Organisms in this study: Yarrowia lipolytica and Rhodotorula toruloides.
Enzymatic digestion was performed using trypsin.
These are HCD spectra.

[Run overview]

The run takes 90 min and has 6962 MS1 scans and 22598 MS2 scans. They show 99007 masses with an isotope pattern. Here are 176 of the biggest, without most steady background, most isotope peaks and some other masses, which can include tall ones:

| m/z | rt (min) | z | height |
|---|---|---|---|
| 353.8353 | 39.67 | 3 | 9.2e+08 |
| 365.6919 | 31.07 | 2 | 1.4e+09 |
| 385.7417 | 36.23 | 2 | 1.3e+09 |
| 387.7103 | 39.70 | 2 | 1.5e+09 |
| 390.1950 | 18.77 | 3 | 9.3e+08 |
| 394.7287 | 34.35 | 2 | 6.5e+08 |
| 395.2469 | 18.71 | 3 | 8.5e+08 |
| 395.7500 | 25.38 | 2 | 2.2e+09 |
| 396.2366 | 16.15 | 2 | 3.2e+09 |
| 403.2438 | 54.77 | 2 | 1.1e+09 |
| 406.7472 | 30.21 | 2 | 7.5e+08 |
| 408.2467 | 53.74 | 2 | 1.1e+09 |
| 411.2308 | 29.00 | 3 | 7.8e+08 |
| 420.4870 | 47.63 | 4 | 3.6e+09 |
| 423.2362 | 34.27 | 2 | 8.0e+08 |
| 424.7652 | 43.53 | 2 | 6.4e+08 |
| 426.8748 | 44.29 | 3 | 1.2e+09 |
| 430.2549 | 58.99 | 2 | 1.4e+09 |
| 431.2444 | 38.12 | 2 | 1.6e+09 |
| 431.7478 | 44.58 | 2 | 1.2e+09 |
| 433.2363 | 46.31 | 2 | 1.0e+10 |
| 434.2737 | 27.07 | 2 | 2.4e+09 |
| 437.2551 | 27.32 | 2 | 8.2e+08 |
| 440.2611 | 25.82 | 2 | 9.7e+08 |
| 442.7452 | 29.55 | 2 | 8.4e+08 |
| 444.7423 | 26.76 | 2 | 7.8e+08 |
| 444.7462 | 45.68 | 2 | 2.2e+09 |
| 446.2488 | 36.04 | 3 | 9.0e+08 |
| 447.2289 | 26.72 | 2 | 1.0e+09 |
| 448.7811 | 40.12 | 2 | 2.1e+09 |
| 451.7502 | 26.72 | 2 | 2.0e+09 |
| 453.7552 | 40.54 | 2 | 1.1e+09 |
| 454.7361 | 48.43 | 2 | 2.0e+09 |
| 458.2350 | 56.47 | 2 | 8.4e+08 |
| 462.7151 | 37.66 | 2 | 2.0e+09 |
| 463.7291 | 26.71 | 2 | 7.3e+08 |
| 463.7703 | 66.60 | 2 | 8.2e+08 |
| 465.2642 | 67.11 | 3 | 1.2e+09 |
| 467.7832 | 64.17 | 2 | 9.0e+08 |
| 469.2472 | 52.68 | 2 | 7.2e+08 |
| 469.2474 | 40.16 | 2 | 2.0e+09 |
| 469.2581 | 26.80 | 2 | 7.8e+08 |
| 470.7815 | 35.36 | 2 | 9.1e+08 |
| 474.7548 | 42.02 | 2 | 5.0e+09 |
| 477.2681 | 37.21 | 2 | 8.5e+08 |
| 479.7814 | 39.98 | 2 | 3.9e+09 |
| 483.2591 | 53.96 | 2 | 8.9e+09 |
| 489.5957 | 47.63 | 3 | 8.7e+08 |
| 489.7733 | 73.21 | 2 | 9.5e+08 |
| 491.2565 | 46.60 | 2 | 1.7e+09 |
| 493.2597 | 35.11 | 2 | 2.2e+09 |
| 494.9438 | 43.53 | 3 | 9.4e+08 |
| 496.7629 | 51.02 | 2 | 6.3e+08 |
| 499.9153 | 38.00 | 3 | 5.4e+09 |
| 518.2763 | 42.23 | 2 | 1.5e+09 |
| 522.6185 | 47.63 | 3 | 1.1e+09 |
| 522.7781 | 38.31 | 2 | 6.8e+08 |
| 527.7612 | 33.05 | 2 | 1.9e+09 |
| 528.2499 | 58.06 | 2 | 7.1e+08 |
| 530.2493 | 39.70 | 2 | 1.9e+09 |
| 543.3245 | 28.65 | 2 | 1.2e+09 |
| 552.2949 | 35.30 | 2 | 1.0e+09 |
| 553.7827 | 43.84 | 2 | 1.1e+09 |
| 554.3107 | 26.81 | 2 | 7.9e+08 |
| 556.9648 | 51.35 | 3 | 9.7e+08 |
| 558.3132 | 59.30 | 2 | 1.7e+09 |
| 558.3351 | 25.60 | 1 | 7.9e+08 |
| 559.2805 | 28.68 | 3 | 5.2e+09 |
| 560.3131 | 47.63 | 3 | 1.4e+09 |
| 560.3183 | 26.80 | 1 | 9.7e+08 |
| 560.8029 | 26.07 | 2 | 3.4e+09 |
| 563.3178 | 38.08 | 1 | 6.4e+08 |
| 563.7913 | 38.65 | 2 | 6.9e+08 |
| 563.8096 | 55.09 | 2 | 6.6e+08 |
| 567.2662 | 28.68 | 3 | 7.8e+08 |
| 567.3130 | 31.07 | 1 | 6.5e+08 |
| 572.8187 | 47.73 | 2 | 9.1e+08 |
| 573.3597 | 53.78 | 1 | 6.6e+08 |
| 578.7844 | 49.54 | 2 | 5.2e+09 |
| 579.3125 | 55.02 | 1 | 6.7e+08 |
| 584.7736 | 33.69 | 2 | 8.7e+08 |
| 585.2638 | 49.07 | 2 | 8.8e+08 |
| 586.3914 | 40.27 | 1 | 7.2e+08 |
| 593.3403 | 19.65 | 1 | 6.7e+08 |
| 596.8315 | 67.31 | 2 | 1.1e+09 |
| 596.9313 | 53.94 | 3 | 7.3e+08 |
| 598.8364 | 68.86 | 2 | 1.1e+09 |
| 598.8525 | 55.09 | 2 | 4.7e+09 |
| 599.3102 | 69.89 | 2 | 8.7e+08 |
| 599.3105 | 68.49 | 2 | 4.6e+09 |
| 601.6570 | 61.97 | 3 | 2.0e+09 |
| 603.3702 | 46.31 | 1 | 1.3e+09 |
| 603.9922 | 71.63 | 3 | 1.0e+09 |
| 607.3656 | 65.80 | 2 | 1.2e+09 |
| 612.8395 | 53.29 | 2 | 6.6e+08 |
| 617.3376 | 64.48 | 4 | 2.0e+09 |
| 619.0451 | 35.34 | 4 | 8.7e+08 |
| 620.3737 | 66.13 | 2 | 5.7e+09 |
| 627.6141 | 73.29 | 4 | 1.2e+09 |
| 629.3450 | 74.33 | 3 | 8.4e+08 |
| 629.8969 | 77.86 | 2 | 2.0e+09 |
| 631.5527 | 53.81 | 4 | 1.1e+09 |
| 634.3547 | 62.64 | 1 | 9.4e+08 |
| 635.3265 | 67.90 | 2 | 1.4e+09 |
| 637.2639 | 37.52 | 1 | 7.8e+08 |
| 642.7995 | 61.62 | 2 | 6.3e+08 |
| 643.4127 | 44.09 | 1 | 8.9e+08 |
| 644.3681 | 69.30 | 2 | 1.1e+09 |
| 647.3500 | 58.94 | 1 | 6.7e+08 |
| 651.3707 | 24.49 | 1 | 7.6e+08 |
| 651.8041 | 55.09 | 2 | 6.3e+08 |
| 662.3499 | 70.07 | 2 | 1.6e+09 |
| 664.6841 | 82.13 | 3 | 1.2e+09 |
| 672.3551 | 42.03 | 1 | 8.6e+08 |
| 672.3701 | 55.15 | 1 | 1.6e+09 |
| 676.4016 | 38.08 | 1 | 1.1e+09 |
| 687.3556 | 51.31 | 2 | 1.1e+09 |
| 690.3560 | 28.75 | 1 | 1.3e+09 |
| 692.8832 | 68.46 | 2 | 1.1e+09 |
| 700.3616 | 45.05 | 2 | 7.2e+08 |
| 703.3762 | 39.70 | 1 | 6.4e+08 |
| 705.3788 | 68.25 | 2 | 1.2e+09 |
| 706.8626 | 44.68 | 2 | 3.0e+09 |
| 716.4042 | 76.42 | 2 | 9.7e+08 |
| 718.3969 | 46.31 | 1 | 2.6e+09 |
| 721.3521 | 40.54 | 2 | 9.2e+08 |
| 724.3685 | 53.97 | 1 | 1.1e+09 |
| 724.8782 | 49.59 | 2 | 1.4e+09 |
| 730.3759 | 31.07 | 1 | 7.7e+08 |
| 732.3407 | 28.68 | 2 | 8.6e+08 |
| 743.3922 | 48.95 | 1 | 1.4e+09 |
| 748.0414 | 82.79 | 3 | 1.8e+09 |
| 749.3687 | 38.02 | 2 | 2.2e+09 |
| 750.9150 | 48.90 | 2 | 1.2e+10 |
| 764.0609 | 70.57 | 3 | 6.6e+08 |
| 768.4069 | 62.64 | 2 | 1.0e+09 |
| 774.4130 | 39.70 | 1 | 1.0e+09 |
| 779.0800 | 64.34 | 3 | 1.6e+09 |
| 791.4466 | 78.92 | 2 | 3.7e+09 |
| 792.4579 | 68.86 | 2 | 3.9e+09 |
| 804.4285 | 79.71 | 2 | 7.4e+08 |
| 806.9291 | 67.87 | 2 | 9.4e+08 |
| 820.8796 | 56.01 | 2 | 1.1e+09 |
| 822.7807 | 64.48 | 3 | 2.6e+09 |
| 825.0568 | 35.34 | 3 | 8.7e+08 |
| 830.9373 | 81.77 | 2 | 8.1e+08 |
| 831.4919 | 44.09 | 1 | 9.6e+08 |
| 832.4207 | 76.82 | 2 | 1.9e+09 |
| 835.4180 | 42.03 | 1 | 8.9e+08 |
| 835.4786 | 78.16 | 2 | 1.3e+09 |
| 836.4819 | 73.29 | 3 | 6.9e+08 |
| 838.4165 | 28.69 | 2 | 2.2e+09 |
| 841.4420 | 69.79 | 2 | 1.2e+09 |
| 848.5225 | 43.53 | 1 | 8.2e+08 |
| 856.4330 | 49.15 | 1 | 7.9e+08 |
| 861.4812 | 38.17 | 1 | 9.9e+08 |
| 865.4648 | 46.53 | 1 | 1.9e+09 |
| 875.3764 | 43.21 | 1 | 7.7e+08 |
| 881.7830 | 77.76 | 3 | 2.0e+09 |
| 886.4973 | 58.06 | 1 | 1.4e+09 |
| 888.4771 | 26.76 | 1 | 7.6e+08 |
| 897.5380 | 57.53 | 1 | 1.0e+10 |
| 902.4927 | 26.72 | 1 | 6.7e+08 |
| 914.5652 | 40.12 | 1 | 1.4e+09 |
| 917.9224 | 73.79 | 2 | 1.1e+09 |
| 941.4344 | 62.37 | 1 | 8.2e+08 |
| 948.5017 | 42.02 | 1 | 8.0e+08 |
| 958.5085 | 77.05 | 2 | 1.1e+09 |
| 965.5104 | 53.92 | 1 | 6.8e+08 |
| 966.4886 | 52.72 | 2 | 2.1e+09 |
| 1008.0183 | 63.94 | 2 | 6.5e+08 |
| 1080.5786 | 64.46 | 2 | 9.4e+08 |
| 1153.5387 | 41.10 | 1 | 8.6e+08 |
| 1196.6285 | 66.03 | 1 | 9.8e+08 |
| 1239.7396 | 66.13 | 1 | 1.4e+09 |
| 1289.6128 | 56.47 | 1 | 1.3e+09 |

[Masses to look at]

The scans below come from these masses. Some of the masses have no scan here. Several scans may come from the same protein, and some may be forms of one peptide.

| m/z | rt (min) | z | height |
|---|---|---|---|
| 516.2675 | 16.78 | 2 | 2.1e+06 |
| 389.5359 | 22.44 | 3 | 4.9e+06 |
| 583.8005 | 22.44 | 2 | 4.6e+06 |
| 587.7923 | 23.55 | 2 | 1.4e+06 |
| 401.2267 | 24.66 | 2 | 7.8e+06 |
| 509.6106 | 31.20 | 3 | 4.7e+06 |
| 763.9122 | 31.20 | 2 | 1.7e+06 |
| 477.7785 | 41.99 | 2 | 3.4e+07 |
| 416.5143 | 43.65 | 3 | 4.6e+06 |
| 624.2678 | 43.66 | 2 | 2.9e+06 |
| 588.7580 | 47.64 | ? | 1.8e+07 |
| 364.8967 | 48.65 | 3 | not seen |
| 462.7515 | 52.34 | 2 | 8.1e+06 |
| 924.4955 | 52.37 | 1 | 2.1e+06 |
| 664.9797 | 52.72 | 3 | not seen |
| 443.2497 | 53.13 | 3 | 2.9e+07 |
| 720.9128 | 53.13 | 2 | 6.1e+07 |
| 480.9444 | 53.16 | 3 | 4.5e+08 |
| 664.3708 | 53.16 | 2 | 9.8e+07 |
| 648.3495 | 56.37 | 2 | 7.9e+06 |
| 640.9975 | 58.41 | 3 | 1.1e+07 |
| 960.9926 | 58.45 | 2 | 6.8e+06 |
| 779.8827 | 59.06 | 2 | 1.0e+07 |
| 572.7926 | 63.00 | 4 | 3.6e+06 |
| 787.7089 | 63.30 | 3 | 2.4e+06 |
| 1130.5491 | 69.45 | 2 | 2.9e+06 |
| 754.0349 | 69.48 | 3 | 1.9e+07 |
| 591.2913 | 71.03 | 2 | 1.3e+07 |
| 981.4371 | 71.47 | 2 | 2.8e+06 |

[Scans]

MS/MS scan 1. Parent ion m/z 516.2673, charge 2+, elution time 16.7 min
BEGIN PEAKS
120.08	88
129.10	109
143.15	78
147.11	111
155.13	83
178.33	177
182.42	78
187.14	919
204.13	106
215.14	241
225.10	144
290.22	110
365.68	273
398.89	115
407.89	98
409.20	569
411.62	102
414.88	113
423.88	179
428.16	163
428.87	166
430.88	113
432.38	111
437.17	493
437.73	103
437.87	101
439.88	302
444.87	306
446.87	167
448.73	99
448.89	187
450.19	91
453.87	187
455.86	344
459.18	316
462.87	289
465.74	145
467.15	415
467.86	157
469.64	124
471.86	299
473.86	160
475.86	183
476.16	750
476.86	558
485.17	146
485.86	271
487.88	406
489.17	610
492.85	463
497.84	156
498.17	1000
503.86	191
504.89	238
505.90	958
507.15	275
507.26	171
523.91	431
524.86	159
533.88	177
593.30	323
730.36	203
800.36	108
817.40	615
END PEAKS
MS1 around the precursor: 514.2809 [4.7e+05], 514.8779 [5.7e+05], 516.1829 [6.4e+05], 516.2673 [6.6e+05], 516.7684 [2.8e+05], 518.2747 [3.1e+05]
Proposed sequence: TLSHFQNGK
Conf.: 80%
Protein: Elongation of fatty acids protein (Rt10032_c14g5194, A0A511KLC2), if the peptide is right
Fragment assignments: a2 (187.14), y7 (817.40), y7 2+ (409.20), y5 (593.30), y6 2+ (365.68), b2 (215.14), y6 (730.36), parent-H2O 2+ (507.26), y8 2+ (465.74), y1 (147.11), y1-H2O (129.10), y7-NH3 (800.36), y2 (204.13), F immonium (120.08)

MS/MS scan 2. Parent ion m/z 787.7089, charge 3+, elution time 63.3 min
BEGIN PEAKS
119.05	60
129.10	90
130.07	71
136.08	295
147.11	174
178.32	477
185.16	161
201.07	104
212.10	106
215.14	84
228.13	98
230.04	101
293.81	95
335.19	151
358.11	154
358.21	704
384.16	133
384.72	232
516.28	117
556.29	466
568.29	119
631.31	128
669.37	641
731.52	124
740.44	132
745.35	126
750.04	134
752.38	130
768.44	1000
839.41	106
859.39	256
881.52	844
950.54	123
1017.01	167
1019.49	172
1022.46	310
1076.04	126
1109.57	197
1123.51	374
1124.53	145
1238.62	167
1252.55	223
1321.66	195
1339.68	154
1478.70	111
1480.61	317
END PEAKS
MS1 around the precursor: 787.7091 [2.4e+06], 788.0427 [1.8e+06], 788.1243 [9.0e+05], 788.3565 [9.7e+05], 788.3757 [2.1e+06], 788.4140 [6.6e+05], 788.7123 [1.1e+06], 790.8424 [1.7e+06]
Proposed sequence: RGDNIIVIC[+125.0477]ETYNNDGTPNK
Conf.: 99%
Protein: Glutamine synthetase (RHTO0S_13e04434g, A0A061BC96)
Fragment assignments: b7 (768.44), b8 (881.52), y3 (358.21), b6 (669.37), b5 (556.29), y10 (1123.51), y12 (1480.61), y9 (1022.46), Y immonium (136.08), y8 (859.39), b7 2+ (384.72), y11 (1252.55), b9 (1109.57), b11-H2O (1321.66), y1 (147.11), b10 (1238.62), int(C[+125.0477]E) (358.11), b11 (1339.68), b6 2+ (335.19), y6 (631.31), y7 (745.35), y5 (516.28), int(PN) (212.10), int(NI) (228.13), y1-H2O (129.10)

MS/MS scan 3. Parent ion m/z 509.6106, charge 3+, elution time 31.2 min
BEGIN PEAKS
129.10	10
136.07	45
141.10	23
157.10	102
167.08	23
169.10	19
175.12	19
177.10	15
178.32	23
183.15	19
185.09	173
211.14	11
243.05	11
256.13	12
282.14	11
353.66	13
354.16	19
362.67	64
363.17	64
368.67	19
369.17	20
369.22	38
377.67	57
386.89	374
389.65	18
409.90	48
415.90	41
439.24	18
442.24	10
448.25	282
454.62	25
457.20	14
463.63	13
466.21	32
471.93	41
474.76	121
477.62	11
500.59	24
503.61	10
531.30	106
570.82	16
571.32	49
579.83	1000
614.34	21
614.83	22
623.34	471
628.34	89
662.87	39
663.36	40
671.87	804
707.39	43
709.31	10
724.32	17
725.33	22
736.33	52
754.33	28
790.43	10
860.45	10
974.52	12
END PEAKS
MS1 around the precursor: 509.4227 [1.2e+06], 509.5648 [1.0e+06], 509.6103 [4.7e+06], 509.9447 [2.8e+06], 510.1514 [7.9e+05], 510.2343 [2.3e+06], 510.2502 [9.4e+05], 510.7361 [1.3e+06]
Proposed sequence: [+42.0106]-AAPSPLAQSHRPPR
Conf.: 99%
Protein: Eukaryotic translation initiation factor 2 subunit gamma (FGENESH: predicted gene_11.65, A0A061B552)
Fragment assignments: y10 2+ (579.83), y12 2+ (671.87), y11 2+ (623.34), y12 3+ (448.25), b2 (185.09), y8 2+ (474.76), y9 2+ (531.30), a2 (157.10), b12 2+ (628.34), y10-NH3 2+ (571.32), y13 2+ (707.39), y11 3+ (415.90), y13 3+ (471.93), y12-NH3 2+ (663.36), y12-H2O 2+ (662.87), y3 (369.22), int(AP-CO) (141.10), b2-H2O (167.08), y11-NH3 2+ (614.83), y11-H2O 2+ (614.34), int(PL-CO) (183.15), y1 (175.12), int(AP) (169.10), y7 2+ (439.24), y10-H2O 2+ (570.82), int(APS) (256.13), b3 (282.14), int(PL) (211.14), y7-NH3 (860.45), parent-H2O 3+ (503.61)

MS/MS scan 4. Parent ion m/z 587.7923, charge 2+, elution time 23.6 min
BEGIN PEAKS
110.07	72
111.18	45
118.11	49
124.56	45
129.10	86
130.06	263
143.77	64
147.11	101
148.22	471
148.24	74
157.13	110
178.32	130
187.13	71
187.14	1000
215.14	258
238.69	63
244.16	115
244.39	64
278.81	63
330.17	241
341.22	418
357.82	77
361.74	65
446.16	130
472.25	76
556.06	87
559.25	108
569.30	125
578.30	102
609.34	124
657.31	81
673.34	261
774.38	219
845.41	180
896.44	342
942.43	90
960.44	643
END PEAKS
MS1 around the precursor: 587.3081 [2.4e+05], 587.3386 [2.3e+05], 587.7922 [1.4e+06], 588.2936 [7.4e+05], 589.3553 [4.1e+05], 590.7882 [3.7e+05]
Proposed sequence: TLDATGQM[+15.9949]PPK
Conf.: 99%
Protein: rRNA adenine N(6)-methyltransferase (FGENESH: predicted gene_16.130, A0A0K3CQG8)
Fragment assignments: a2 (187.14), y9 (960.44), y3 (341.22), y9-CH4SO (896.44), y6 (673.34), b2 (215.14), b3 (330.17), y7 (774.38), y8 (845.41), y2 (244.16), y1 (147.11), y9-H2O (942.43), y1-H2O (129.10)

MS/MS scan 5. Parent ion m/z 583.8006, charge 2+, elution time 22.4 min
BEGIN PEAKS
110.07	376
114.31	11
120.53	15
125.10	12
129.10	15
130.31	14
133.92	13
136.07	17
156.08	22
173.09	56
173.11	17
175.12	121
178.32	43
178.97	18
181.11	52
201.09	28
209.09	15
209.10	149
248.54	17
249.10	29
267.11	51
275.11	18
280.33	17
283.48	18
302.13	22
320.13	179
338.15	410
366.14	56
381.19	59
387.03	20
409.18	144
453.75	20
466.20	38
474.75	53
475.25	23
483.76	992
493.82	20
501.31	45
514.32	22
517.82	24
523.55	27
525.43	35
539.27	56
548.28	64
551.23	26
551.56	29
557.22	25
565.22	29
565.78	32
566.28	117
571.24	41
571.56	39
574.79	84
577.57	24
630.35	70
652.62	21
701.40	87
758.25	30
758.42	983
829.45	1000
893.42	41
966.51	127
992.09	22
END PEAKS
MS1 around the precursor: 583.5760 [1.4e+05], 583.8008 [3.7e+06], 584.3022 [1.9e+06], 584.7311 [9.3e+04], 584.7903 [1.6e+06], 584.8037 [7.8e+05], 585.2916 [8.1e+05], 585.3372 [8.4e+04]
Proposed sequence: AEHAGAENLVR
Conf.: 99%
Protein: Putative ATP-binding cassette ABC transporter (FGENESH: predicted gene_6.318, A0A0K3CG85)
Fragment assignments: y8 (829.45), y9 2+ (483.76), y7 (758.42), b3 (338.15), H immonium (110.07), b3-H2O (320.13), int(HA) (209.10), b4 (409.18), y9 (966.51), y1 (175.12), y6 (701.40), parent-H2O 2+ (574.79), y5 (630.35), y10 2+ (548.28), a4 (381.19), a2 (173.09), y10-H2O 2+ (539.27), y9-H2O 2+ (474.75), int(HA-CO) (181.11), int(EH) (267.11), y4 (501.31), b9 (893.42), b5 (466.20), int(EH-H2O) (249.10), b2 (201.09), y9-NH3 2+ (475.25)

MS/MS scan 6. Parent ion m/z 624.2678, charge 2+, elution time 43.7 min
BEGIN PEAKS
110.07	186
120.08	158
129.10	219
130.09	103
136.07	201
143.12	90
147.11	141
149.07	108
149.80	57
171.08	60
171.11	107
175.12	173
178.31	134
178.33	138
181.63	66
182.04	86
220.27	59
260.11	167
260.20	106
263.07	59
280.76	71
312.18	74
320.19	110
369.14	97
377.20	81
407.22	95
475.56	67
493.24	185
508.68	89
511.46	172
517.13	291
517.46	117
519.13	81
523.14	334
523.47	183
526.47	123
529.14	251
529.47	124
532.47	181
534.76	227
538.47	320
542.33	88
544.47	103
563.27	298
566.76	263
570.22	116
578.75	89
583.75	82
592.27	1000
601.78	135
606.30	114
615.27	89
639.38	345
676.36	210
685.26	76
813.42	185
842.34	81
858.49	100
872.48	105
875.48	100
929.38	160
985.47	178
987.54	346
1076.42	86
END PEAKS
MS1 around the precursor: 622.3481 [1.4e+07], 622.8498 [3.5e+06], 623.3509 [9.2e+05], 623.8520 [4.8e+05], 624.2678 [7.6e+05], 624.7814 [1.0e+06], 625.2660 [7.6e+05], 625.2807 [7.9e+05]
Proposed sequence: DM[+15.9949]GDHLWMAR
Conf.: 99%
Protein: Glutamine synthetase (RHTO0S_13e04434g, A0A061BC96)
Fragment assignments: parent-CH4SO 2+ (592.27), y4 (563.27), y9 2+ (566.76), y9-CH4SO 2+ (534.76), y5 (676.36), H immonium (110.07), y8 2+ (493.24), y6 (813.42), y8 (985.47), y1 (175.12), y6 2+ (407.22), parent-H2O 2+ (615.27), y3 (377.20), b6 (685.26), b2 (263.07)

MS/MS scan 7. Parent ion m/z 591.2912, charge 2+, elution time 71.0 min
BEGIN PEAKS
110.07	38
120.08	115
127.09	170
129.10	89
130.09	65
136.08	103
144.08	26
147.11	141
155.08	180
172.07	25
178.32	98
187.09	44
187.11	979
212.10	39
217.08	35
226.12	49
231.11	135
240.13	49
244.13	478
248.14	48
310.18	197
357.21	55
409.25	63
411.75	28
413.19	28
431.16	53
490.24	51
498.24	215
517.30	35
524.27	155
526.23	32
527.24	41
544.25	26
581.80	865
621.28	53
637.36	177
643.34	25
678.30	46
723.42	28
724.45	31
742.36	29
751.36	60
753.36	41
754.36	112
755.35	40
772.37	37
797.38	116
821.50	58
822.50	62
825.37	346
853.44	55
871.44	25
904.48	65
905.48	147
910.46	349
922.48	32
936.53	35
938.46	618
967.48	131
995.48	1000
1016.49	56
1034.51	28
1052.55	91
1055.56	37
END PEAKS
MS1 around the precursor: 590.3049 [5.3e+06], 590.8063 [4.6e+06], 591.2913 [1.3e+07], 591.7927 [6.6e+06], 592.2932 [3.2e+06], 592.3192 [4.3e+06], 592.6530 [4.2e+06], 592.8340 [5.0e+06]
Proposed sequence: GRFEMGFLGPA
Conf.: 99%
Protein: rRNA adenine N(6)-methyltransferase (FGENESH: predicted gene_16.130, A0A0K3CQG8)
Fragment assignments: b9 (995.48), y2 (187.11), b8 (938.46), y3 (244.13), a8 (910.46), b7 (825.37), b9 2+ (498.24), int(GP) (155.08), int(GP-CO) (127.09), a9 (967.48), a7 (797.38), F immonium (120.08), y4 (357.21), b5 (621.28), b4 (490.24), y3-H2O (226.12), b6 (678.30), b7 2+ (413.19)

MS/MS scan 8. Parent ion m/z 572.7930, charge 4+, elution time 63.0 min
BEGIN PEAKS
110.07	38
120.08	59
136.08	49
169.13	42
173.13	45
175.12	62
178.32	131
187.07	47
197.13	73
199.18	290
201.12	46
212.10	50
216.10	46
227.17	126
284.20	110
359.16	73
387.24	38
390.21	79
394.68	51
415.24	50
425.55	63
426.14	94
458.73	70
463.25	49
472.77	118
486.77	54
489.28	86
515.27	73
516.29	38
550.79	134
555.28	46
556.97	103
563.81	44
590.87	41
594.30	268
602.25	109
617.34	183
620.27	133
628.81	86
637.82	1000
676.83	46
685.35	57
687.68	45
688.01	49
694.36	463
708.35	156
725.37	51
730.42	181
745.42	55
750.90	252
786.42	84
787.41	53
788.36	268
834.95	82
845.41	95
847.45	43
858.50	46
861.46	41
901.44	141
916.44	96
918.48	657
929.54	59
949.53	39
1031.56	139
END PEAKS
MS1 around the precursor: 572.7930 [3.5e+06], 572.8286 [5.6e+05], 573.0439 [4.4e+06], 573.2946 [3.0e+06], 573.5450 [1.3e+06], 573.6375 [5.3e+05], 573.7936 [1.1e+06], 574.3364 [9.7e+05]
Proposed sequence: NPSSSFPALLSSALAHHTSHAR
Conf.: 99%
Protein: Putative ATP-binding cassette ABC transporter (FGENESH: predicted gene_6.318, A0A0K3CG85)
Fragment assignments: y12 2+ (637.82), y13 2+ (694.36), y11 2+ (594.30), b8 (788.36), y14 2+ (750.90), y6 (708.35), b9 (901.44), y10 2+ (550.79), b6 (620.27), b6-H2O (602.25), y16 3+ (556.97), y8 (916.44), y7 (845.41), y12-H2O 2+ (628.81), y15 2+ (786.42), y16 2+ (834.95), y9 2+ (515.27), y8 2+ (458.73), y12 3+ (425.55), y1 (175.12), F immonium (120.08), y13-H2O 2+ (685.35), y21 3+ (725.37), b2 (212.10), int(LS) (201.12), int(LS-CO) (173.13), H immonium (110.07)
Probable second peptide in the scan: LLGMLQVSGAR (2+, m/z 572.83): b2 (227.17), b3 (284.20), y4 (390.21), b4 (415.24), y5 (489.28), y6 (617.34), y7 (730.42), y8 (861.46), y9 (918.48), y10 (1031.56)

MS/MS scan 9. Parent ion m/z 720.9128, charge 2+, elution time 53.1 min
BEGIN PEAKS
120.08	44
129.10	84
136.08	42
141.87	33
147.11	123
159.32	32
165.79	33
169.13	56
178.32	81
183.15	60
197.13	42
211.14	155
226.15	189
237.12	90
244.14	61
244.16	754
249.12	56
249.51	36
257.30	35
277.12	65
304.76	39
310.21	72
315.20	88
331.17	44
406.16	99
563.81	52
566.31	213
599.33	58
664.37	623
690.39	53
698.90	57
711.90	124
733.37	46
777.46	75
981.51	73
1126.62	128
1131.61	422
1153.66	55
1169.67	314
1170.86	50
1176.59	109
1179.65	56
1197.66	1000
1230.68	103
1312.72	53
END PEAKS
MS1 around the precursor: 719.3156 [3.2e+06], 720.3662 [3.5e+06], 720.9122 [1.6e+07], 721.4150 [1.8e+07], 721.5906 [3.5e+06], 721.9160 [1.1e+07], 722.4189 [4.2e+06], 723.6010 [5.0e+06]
Proposed sequence: IPVPVRDFTTAPK
Conf.: 99%
Protein: Eukaryotic translation initiation factor 2 subunit gamma (FGENESH: predicted gene_11.65, A0A061B552)
Fragment assignments: b11 (1197.66), y2 (244.16), y6 (664.37), y10 (1131.61), a11 (1169.67), y10 2+ (566.31), y2-H2O (226.15), b2 (211.14), b10 (1126.62), parent-H2O 2+ (711.90), y1 (147.11), y11 (1230.68), y3 (315.20), y1-H2O (129.10), b7 (777.46), b3 (310.21), a2 (183.15), b11 2+ (599.33), int(FT) (249.12), b11-H2O (1179.65), int(PV-CO) (169.13), b10 2+ (563.81), F immonium (120.08), int(PV) (197.13)

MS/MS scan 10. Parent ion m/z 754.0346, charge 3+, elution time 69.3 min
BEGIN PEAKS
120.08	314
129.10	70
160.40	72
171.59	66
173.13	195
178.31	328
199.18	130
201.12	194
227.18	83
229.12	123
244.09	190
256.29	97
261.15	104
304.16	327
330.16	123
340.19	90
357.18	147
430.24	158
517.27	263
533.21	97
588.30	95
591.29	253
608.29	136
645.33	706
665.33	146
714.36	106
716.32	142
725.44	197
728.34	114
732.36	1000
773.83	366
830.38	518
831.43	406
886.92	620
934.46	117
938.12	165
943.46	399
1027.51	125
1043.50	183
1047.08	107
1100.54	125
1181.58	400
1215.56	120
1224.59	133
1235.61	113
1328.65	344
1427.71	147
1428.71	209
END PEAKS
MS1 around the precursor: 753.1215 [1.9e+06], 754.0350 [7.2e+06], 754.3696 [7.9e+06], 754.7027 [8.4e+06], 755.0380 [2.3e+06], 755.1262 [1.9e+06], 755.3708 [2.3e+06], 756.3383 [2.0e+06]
Proposed sequence: SSSILILDESTASLDHATDER
Conf.: 90%
Protein: Putative ATP-binding cassette ABC transporter (FGENESH: predicted gene_6.318, A0A0K3CG85)
Fragment assignments: y16 2+ (886.92), y15 2+ (830.38), y17 2+ (943.46), y14 2+ (773.83), y2 (304.16), b3-H2O (244.09), b20 2+ (1043.50), b4-H2O (357.18), y13 2+ (716.32), y11 2+ (608.29), y11 (1215.56), y17-H2O 2+ (934.46), y6 (728.34)
Probable second peptide in the scan: DLTVLSQHTDAFVVSGASPTGR (3+, m/z 753.38): b2 (229.12), b3 (330.16), y5 (517.27), y7 (645.33), y8 (732.36), y9 (831.43), b11 (1181.58), b12 (1328.65)

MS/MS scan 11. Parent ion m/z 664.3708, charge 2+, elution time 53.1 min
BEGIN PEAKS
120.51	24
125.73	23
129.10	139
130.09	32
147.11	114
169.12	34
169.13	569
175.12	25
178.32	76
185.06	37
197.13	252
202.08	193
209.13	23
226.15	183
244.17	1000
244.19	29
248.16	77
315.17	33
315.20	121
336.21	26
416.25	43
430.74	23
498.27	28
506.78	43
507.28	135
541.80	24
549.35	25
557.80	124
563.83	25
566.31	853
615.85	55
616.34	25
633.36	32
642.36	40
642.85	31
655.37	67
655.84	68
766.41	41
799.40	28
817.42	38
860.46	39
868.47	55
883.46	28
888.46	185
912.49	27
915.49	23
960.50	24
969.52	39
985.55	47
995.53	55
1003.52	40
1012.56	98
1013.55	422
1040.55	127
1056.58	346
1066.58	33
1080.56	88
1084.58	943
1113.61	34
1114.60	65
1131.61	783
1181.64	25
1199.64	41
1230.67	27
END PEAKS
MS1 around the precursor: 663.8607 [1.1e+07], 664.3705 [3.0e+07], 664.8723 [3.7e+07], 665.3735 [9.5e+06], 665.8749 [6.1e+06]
Against scan 9, this peptide measures about 113.08 Da lighter. The two peak together, so the shorter may have broken off the longer in the ion source. The peaks in common include scan 9's y1, y2, y3, y10, y10 2+ and y11. Moved by the same mass: scan 9's b3 to 197.13 (b2 here), b10 to 1013.55 (b9 here), b11 to 1084.58 (b10 here).
Proposed sequence: PVPVRDFTTAPK
Conf.: 99%
Protein: Eukaryotic translation initiation factor 2 subunit gamma (FGENESH: predicted gene_11.65, A0A061B552)
Fragment assignments: y2 (244.17), b10 (1084.58), y10 2+ (566.31), y10 (1131.61), a2 (169.13), b9 (1013.55), a10 (1056.58), b2 (197.13), y2-H2O (226.15), y1-H2O (129.10), y10-NH3 2+ (557.80), y3 (315.20), y1 (147.11), parent-H2O 2+ (655.37), y10-NH3 (1114.60), y11 2+ (615.85), b9-H2O (995.53), a9 (985.55), y4 (416.25), y10-H2O (1113.61), b10-H2O (1066.58), y1-NH3 (130.09), b9-H2O 2+ (498.27), b8 (912.49), y11 (1230.67), b11 (1181.64), b5 (549.35)

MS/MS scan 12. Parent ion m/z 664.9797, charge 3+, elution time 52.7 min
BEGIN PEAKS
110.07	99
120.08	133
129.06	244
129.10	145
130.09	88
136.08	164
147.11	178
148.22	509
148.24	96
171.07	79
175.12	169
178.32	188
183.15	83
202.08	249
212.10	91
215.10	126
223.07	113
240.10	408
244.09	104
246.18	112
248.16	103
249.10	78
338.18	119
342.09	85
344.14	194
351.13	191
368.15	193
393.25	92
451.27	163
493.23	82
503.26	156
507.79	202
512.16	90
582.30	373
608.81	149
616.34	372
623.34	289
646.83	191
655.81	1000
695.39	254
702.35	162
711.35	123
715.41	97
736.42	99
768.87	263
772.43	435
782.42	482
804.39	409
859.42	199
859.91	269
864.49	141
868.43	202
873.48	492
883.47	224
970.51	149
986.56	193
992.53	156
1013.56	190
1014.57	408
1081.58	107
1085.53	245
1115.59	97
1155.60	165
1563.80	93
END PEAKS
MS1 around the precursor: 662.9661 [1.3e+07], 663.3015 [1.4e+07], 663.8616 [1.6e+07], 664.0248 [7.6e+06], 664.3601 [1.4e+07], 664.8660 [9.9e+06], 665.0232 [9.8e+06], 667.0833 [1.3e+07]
Proposed sequence: EQQADEHYQQITQ[+0.9840]FVK
Conf.: 98%
Protein: Eukaryotic translation initiation factor 2 subunit gamma (FGENESH: predicted gene_11.65, A0A061B552)
Fragment assignments: y13 2+ (804.39), b2-H2O (240.10), y5 (623.34), y14-NH3 2+ (859.91), y12 2+ (768.87), y14 2+ (868.43), y14-H2O 2+ (859.42), b3-H2O (368.15), y10 2+ (646.83), y1 (147.11), y9 (1155.60), Y immonium (136.08), y11-H2O 2+ (702.35), y8 (992.53), y1-H2O (129.10), y7 (864.49), F immonium (120.08), y11 2+ (711.35), y2 (246.18), H immonium (110.07), y6 (736.42), y3 (393.25), y1-NH3 (130.09)

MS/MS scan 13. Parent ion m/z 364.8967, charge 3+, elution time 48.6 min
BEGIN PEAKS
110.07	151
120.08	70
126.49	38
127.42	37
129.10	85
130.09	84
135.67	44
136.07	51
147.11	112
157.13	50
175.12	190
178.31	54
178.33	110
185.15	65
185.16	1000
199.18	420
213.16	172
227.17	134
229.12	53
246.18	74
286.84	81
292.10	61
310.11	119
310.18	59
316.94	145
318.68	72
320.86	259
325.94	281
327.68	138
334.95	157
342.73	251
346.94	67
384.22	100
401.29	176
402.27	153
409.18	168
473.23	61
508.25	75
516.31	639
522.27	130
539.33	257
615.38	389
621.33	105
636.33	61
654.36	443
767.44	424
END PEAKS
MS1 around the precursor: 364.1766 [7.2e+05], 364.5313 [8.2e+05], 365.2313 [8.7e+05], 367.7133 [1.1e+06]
Proposed sequence: ILVLDHGVVK
Conf.: 99%
Protein: Putative ATP-binding cassette ABC transporter (FGENESH: predicted gene_6.318, A0A0K3CG85)
Fragment assignments: y6 (654.36), y7 (767.44), a2 (199.18), y5 (539.33), int(DHGV) (409.18), y4 (402.27), H immonium (110.07), y6 2+ (327.68), b2 (227.17), int(DHG) (310.11), y1 (147.11), y7 2+ (384.22), y1-H2O (129.10), y1-NH3 (130.09), y2 (246.18), y6-H2O 2+ (318.68)

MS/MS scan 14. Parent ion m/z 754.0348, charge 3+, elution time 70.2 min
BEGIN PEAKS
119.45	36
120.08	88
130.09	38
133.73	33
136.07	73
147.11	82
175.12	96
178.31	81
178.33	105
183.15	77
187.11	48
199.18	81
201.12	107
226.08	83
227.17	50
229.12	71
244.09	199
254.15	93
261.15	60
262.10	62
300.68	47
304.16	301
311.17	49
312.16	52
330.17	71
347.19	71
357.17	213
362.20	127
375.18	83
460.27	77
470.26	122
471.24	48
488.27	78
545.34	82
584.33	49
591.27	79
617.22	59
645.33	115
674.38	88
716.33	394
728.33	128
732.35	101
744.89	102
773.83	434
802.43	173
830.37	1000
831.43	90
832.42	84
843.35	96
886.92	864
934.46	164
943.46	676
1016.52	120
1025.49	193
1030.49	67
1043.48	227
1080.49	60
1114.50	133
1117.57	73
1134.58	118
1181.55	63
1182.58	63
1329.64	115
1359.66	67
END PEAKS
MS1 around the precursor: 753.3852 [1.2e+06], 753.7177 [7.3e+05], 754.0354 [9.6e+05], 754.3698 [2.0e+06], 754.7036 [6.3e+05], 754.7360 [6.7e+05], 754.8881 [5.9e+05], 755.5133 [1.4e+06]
The same precursor as scan 10. The peaks in common include that scan's y2, y6, y14 2+, y15 2+, y16 2+ and y17 2+.
Proposed sequence: SSSILILDESTASLDHATDER
Conf.: 99%
Protein: Putative ATP-binding cassette ABC transporter (FGENESH: predicted gene_6.318, A0A0K3CG85)
Fragment assignments: y15 2+ (830.37), y16 2+ (886.92), y17 2+ (943.46), y14 2+ (773.83), y2 (304.16), y9 (1043.48), b4-H2O (357.17), b3-H2O (244.09), y17-H2O 2+ (934.46), y10 (1114.50), y6 (728.33), b5-H2O (470.26), int(SI) (201.12), y1 (175.12), y7 (843.35), b4 (375.18), int(IL-CO) (199.18), y5 (591.27), b5 (488.27), a5 (460.27), int(LD) (229.12), a4 (347.19), b3 (262.10), int(IL) (227.17)

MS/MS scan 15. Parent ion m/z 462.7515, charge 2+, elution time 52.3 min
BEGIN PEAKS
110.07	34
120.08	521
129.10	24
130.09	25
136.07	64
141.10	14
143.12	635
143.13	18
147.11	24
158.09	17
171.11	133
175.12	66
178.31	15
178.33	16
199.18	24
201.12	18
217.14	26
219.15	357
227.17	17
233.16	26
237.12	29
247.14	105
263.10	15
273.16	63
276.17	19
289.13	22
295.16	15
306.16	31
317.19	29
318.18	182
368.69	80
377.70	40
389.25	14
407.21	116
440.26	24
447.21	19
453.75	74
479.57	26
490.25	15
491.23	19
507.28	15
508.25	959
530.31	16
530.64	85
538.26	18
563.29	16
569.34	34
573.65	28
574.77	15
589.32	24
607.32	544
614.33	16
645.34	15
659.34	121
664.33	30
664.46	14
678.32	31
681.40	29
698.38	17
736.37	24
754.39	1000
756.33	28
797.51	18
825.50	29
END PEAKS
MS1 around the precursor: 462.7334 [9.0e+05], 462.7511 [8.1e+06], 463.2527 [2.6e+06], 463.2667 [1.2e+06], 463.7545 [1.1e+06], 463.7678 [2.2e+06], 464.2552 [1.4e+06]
Proposed sequence: GIFVTTMR
Conf.: 99%
Protein: RHTO0S11e04500g1_1 (RHTO0S_11e04500g, A0A061BFL2)
Fragment assignments: y6 (754.39), y4 (508.25), a2 (143.12), y5 (607.32), F immonium (120.08), int(FV-CO) (219.15), b3 (318.18), b2 (171.11), y3 (407.21), int(FV) (247.14), y6-H2O 2+ (368.69), parent-H2O 2+ (453.75), y1 (175.12), y6 2+ (377.70), y2 (306.16), y5-H2O (589.32), y6-H2O (736.37), y2-NH3 (289.13), y4-NH3 (491.23), int(VT) (201.12), y1-NH3 (158.09), y5-H2O 2+ (295.16), y4-H2O (490.25)

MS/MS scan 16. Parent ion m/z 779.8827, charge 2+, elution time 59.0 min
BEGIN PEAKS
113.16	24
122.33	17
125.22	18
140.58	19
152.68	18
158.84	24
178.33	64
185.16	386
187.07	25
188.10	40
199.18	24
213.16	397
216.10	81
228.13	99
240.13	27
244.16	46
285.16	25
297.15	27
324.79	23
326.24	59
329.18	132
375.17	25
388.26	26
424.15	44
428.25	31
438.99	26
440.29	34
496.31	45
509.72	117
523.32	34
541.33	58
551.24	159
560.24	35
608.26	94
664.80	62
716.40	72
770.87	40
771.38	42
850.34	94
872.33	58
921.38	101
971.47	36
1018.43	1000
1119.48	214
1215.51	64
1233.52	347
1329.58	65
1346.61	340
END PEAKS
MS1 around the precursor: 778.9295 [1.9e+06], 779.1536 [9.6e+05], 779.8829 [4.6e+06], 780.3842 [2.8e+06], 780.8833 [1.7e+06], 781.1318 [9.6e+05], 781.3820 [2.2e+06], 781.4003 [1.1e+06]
Proposed sequence: VILNTPAAC[+125.0477]SMGEK
Conf.: 99%
Protein: Eukaryotic translation initiation factor 2 subunit gamma (FGENESH: predicted gene_11.65, A0A061B552)
Fragment assignments: y9 (1018.43), b2 (213.16), a2 (185.16), y11 (1233.52), y12 (1346.61), y10 (1119.48), int(LNT) (329.18), y9 2+ (509.72), y8 (921.38), int(LN) (228.13), y7 (850.34), y11-H2O 2+ (608.26), int(NT) (216.10), y12-NH3 (1329.58), y11-H2O (1215.51), y12-H2O 2+ (664.80), b3 (326.24), b5 (541.33), parent-NH3 2+ (771.38), parent-H2O 2+ (770.87), int(NT-CO) (188.10), y10 2+ (560.24), b4 (440.29), b5-H2O (523.32), int(PAA) (240.13)

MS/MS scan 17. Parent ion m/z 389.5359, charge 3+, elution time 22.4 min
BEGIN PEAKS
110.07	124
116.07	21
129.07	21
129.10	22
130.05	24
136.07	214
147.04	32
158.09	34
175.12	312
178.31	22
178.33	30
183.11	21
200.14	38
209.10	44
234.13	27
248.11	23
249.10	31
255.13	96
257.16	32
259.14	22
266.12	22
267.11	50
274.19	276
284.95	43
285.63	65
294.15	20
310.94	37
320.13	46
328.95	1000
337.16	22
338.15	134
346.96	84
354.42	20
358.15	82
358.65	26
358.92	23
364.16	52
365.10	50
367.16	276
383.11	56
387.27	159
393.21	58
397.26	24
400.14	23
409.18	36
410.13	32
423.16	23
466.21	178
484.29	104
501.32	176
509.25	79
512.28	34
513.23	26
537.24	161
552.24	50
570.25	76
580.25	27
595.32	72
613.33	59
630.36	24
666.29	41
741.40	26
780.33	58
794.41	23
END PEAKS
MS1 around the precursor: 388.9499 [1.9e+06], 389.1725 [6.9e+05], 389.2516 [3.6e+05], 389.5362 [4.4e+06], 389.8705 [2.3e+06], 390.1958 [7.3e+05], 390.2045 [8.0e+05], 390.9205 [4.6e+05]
Same neutral mass as scan 5, in a different charge state and at about the same time. Recurring here: scan 5's b3, b4, b5, y1, y4 and y5.
Proposed sequence: AEHAGAENLVR
Conf.: 99%
Protein: Putative ATP-binding cassette ABC transporter (FGENESH: predicted gene_6.318, A0A0K3CG85)
Fragment assignments: y1 (175.12), y2 (274.19), b5 (466.21), y4 (501.32), b6 (537.24), y3 (387.27), b3 (338.15), H immonium (110.07), y4-NH3 (484.29), a6 (509.25), y5-NH3 (613.33), b8 (780.33), b3-H2O (320.13), b7 (666.29), b4 (409.18), y1-NH3 (158.09), y2-NH3 (257.16), y7-NH3 (741.40), y5 (630.36), int(HAGA) (337.16), int(HAG) (266.12)

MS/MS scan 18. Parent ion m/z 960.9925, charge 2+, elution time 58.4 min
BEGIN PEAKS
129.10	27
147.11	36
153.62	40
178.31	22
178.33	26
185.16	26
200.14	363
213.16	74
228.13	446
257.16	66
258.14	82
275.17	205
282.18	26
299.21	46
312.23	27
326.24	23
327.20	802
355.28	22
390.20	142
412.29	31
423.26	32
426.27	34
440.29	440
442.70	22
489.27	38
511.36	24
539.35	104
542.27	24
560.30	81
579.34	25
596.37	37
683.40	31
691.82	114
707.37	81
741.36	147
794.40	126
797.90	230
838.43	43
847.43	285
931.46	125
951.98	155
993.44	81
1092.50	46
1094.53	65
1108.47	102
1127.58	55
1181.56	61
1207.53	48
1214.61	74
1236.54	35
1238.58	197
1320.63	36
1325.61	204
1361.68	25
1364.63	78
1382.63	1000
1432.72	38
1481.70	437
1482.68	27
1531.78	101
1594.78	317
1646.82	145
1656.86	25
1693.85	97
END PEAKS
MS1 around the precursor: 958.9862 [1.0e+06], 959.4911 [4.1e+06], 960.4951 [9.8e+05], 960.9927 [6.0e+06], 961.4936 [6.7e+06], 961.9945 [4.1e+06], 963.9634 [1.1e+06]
Proposed sequence: NIVLVGSGSYHSFAVDQK
Conf.: 99%
Protein: BY PROTMAP: gi|472585495|gb|EMS23049.1| regulator of chromosome condensation [Rhodosporidium toruloides NP11] gi|647399391|emb|CDR44129.1| RHTO0S09e00232g1_1 [Rhodosporidium toruloides] (FGENESH: predicted gene_11.330, A0A0K3CM03)
Fragment assignments: y13 (1382.63), b3 (327.20), b2 (228.13), b4 (440.29), y14 (1481.70), a2 (200.14), y15 (1594.78), y16 2+ (847.43), y15 2+ (797.90), y2 (275.17), y12 (1325.61), y11 (1238.58), parent-H2O 2+ (951.98), y14 2+ (741.36), b16 (1646.82), y3 (390.20), y7 (794.40), y8 (931.46), y13 2+ (691.82), b5 (539.35), b15 (1531.78), y16 (1693.85), y2-NH3 (258.14), y6 (707.37), y5 (560.30), y13-H2O (1364.63), b12 (1214.61), int(IV) (213.16), y2-H2O (257.16), y9 (1094.53), y10 (1181.56), b11 (1127.58), a3 (299.21), y16-H2O 2+ (838.43), b14 (1432.72), y4 (489.27), b6 (596.37), y1 (147.11), b4-NH3 (423.26), b7 (683.40), a4 (412.29), int(VLV) (312.23), y1-H2O (129.10), int(IV-CO) (185.16), b13 (1361.68), b6-NH3 (579.34), a5 (511.36), int(IVL) (326.24)

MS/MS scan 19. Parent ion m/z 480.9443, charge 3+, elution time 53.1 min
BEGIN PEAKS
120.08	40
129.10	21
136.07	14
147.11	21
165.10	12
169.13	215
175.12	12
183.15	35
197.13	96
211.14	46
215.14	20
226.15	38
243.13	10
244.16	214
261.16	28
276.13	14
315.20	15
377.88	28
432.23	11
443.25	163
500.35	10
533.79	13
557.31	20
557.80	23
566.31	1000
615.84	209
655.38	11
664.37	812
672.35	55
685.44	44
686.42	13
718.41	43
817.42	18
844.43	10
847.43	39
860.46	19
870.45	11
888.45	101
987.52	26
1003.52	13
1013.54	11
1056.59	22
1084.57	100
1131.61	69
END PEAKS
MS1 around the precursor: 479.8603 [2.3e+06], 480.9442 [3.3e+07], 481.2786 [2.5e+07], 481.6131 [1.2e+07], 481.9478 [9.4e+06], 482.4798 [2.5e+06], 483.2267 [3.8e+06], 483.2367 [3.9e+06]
The same neutral mass as scan 9, in a different charge state and at about the same time. Recurring here: that scan's b2, y1, y2, y3, y6, y10 and y10 2+.
Proposed sequence: IPVPVRDFTTAPK
Conf.: 99%
Protein: Eukaryotic translation initiation factor 2 subunit gamma (FGENESH: predicted gene_11.65, A0A061B552)
Fragment assignments: y10 2+ (566.31), y6 (664.37), int(PV-CO) (169.13), y2 (244.16), y11 2+ (615.84), y12 3+ (443.25), int(PV) (197.13), y10 (1131.61), b2 (211.14), F immonium (120.08), y2-H2O (226.15), a2 (183.15), y10 3+ (377.88), y10-NH3 2+ (557.80), y1 (147.11), y1-H2O (129.10), y3 (315.20)

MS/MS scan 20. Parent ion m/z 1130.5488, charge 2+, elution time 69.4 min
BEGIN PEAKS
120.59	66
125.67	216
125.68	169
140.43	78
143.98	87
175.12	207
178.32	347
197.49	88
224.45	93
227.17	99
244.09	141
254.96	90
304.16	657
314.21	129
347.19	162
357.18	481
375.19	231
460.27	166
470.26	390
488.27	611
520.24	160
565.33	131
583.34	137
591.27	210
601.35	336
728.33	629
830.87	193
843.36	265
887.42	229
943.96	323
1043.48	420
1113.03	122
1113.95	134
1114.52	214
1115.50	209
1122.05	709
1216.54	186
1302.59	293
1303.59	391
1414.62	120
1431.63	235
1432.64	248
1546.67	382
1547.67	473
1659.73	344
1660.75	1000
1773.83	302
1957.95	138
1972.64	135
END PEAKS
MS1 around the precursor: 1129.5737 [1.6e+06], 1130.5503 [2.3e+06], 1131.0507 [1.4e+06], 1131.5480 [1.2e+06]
Same neutral mass as scan 14, in a different charge state. The peaks in common include scan 14's b5, y1, y2, y5, y6, y7, y9 and y10.
Proposed sequence: SSSILILDESTASLDHATDER
Conf.: 99%
Protein: Putative ATP-binding cassette ABC transporter (FGENESH: predicted gene_6.318, A0A0K3CG85)
Fragment assignments: parent-NH3 2+ (1122.05), y2 (304.16), y6 (728.33), b5 (488.27), b4-H2O (357.18), y14 13C (1547.67), y9 (1043.48), y12 13C (1303.59), b5-H2O (470.26), y14 (1546.67), y15 (1659.73), b6 (601.35), y12 (1302.59), y7 (843.36), y13 13C (1432.64), y13 (1431.63), b4 (375.19), y10 (1114.52), y5 (591.27), y1 (175.12), a5 (460.27), a4 (347.19), y4 (520.24), b3-H2O (244.09), b6-H2O (583.34), int(SIL) (314.21), y13-NH3 (1414.62), int(IL) (227.17)

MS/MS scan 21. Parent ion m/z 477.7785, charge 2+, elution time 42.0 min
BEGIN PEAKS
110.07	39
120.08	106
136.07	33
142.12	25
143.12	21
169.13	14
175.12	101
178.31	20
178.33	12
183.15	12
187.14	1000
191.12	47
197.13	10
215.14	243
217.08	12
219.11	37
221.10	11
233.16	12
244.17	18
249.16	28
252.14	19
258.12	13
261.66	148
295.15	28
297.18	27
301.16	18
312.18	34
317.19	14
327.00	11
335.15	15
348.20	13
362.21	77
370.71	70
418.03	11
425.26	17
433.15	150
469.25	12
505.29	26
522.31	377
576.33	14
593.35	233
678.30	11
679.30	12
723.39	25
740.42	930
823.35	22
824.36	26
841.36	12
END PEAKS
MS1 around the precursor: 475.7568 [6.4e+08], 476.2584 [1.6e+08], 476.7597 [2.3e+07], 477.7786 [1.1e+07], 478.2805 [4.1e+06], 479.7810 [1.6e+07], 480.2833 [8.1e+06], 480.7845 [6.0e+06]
Proposed sequence: TIFAPIHR
Conf.: 99%
Protein: Uncharacterized protein (AAT19DRAFT_12719, A0A2S9ZVH0)
Fragment assignments: a2 (187.14), y6 (740.42), y4 (522.31), b2 (215.14), y5 (593.35), y4 2+ (261.66), F immonium (120.08), y1 (175.12), b3 (362.21), y6 2+ (370.71), int(FA-CO) (191.12), H immonium (110.07), int(FA) (219.11), y2 (312.18), y2-NH3 (295.15), y5 2+ (297.18), y4-NH3 (505.29), y6-NH3 (723.39), y3 (425.26), y5-NH3 (576.33), int(PIH) (348.20), b2-H2O (197.13)

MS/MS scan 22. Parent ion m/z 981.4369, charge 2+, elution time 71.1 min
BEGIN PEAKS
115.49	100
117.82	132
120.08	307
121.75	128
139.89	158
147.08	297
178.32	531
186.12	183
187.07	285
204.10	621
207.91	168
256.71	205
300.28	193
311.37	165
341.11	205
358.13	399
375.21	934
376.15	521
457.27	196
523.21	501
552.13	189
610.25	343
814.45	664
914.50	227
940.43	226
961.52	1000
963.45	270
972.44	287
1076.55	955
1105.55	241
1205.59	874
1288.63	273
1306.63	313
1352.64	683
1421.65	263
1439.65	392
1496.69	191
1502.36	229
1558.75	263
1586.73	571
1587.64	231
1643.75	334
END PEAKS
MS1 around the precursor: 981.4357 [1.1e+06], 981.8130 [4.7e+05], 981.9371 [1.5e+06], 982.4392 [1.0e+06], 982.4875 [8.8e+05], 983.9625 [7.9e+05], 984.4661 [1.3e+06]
Proposed sequence: AFRPQTLFDEM[+15.9949]SFGDGQ
Conf.: 99%
Protein: rRNA adenine N(6)-methyltransferase (FGENESH: predicted gene_16.130, A0A0K3CQG8)
Fragment assignments: b8 (961.52), b9 (1076.55), b3 (375.21), b10 (1205.59), b11 (1352.64), b7 (814.45), y2 (204.10), b13 (1586.73), y4 (376.15), y5 (523.21), y4-H2O (358.13), b12 (1439.65), y6 (610.25), b14 (1643.75), F immonium (120.08), y1 (147.08), parent-H2O 2+ (972.44), y2-NH3 (187.07), b11-CH4SO (1288.63), b12-H2O (1421.65), y14 (1587.64)

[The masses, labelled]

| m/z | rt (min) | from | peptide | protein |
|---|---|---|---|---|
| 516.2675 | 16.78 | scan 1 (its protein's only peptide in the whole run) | TLSHFQNGK (uncertain) | Elongation of fatty acids protein (A0A511KLC2), if the peptide is right (rests on one peptide) |
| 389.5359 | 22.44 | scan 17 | AEHAGAENLVR | Putative ATP-binding cassette ABC transporter (A0A0K3CG85) |
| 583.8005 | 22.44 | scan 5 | AEHAGAENLVR | Putative ATP-binding cassette ABC transporter (A0A0K3CG85) |
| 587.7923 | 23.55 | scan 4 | TLDATGQM[+15.9949]PPK | rRNA adenine N(6)-methyltransferase (A0A0K3CQG8) |
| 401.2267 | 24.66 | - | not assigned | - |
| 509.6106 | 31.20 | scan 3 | [+42.0106]-AAPSPLAQSHRPPR | Eukaryotic translation initiation factor 2 subunit gamma (A0A061B552) |
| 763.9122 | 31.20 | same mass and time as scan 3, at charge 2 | [+42.0106]-AAPSPLAQSHRPPR | Eukaryotic translation initiation factor 2 subunit gamma (A0A061B552) |
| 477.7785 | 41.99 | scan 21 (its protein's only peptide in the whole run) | TIFAPIHR | Uncharacterized protein (A0A2S9ZVH0) (rests on one peptide) |
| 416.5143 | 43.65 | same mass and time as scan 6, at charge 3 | DM[+15.9949]GDHLWMAR | Glutamine synthetase (A0A061BC96) |
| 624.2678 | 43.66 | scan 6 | DM[+15.9949]GDHLWMAR | Glutamine synthetase (A0A061BC96) |
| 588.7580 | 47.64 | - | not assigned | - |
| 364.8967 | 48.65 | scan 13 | ILVLDHGVVK | Putative ATP-binding cassette ABC transporter (A0A0K3CG85) |
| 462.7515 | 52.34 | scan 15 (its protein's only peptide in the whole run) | GIFVTTMR | RHTO0S11e04500g1_1 (A0A061BFL2) (rests on one peptide) |
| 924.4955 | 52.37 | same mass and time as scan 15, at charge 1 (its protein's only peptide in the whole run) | GIFVTTMR | RHTO0S11e04500g1_1 (A0A061BFL2) (rests on one peptide) |
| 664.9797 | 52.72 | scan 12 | EQQADEHYQQITQ[+0.9840]FVK | Eukaryotic translation initiation factor 2 subunit gamma (A0A061B552) |
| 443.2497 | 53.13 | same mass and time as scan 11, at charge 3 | PVPVRDFTTAPK | Eukaryotic translation initiation factor 2 subunit gamma (A0A061B552) |
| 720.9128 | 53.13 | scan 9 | IPVPVRDFTTAPK | Eukaryotic translation initiation factor 2 subunit gamma (A0A061B552) |
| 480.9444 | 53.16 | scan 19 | IPVPVRDFTTAPK | Eukaryotic translation initiation factor 2 subunit gamma (A0A061B552) |
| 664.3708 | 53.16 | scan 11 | PVPVRDFTTAPK | Eukaryotic translation initiation factor 2 subunit gamma (A0A061B552) |
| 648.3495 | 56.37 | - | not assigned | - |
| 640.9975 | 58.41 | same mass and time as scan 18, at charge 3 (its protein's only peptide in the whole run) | NIVLVGSGSYHSFAVDQK | BY PROTMAP: gi|472585495|gb|EMS23049.1| regulator of chromosome condensation [Rhodosporidium toruloides NP11] gi|647399391|emb|CDR44129.1| RHTO0S09e00232g1_1 [Rhodosporidium toruloides] (A0A0K3CM03) (rests on one peptide) |
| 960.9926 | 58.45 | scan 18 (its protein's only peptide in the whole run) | NIVLVGSGSYHSFAVDQK | BY PROTMAP: gi|472585495|gb|EMS23049.1| regulator of chromosome condensation [Rhodosporidium toruloides NP11] gi|647399391|emb|CDR44129.1| RHTO0S09e00232g1_1 [Rhodosporidium toruloides] (A0A0K3CM03) (rests on one peptide) |
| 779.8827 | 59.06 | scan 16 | VILNTPAAC[+125.0477]SMGEK | Eukaryotic translation initiation factor 2 subunit gamma (A0A061B552) |
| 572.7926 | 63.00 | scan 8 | NPSSSFPALLSSALAHHTSHAR | Putative ATP-binding cassette ABC transporter (A0A0K3CG85) |
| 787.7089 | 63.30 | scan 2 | RGDNIIVIC[+125.0477]ETYNNDGTPNK | Glutamine synthetase (A0A061BC96) |
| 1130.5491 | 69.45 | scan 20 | SSSILILDESTASLDHATDER | Putative ATP-binding cassette ABC transporter (A0A0K3CG85) |
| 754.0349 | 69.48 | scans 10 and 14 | SSSILILDESTASLDHATDER | Putative ATP-binding cassette ABC transporter (A0A0K3CG85) |
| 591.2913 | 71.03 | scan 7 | GRFEMGFLGPA | rRNA adenine N(6)-methyltransferase (A0A0K3CQG8) |
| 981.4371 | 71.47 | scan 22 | AFRPQTLFDEM[+15.9949]SFGDGQ | rRNA adenine N(6)-methyltransferase (A0A0K3CQG8) |

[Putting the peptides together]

- Scans 2 and 6: 2 peptides of Glutamine synthetase (RHTO0S_13e04434g, A0A061BC96). These scans cover residues 92-111 and 214-223 of its 360 residues.
- Scans 3, 9, 11, 12, 16 and 19: 5 peptides of Eukaryotic translation initiation factor 2 subunit gamma (FGENESH: predicted gene_11.65, A0A061B552). These scans cover residues 2-15, 231-246, 277-289 and 460-473 of its 503 residues.
- Scans 4, 7 and 22: 3 peptides of rRNA adenine N(6)-methyltransferase (FGENESH: predicted gene_16.130, A0A0K3CQG8). These scans cover residues 228-238, 343-353 and 376-392 of its 392 residues.
- Scans 5, 8, 10, 13, 14, 17 and 20: 4 peptides of Putative ATP-binding cassette ABC transporter (FGENESH: predicted gene_6.318, A0A0K3CG85). These scans cover residues 1664-1684, 1714-1723, 1910-1920 and 2102-2123 of its 2179 residues.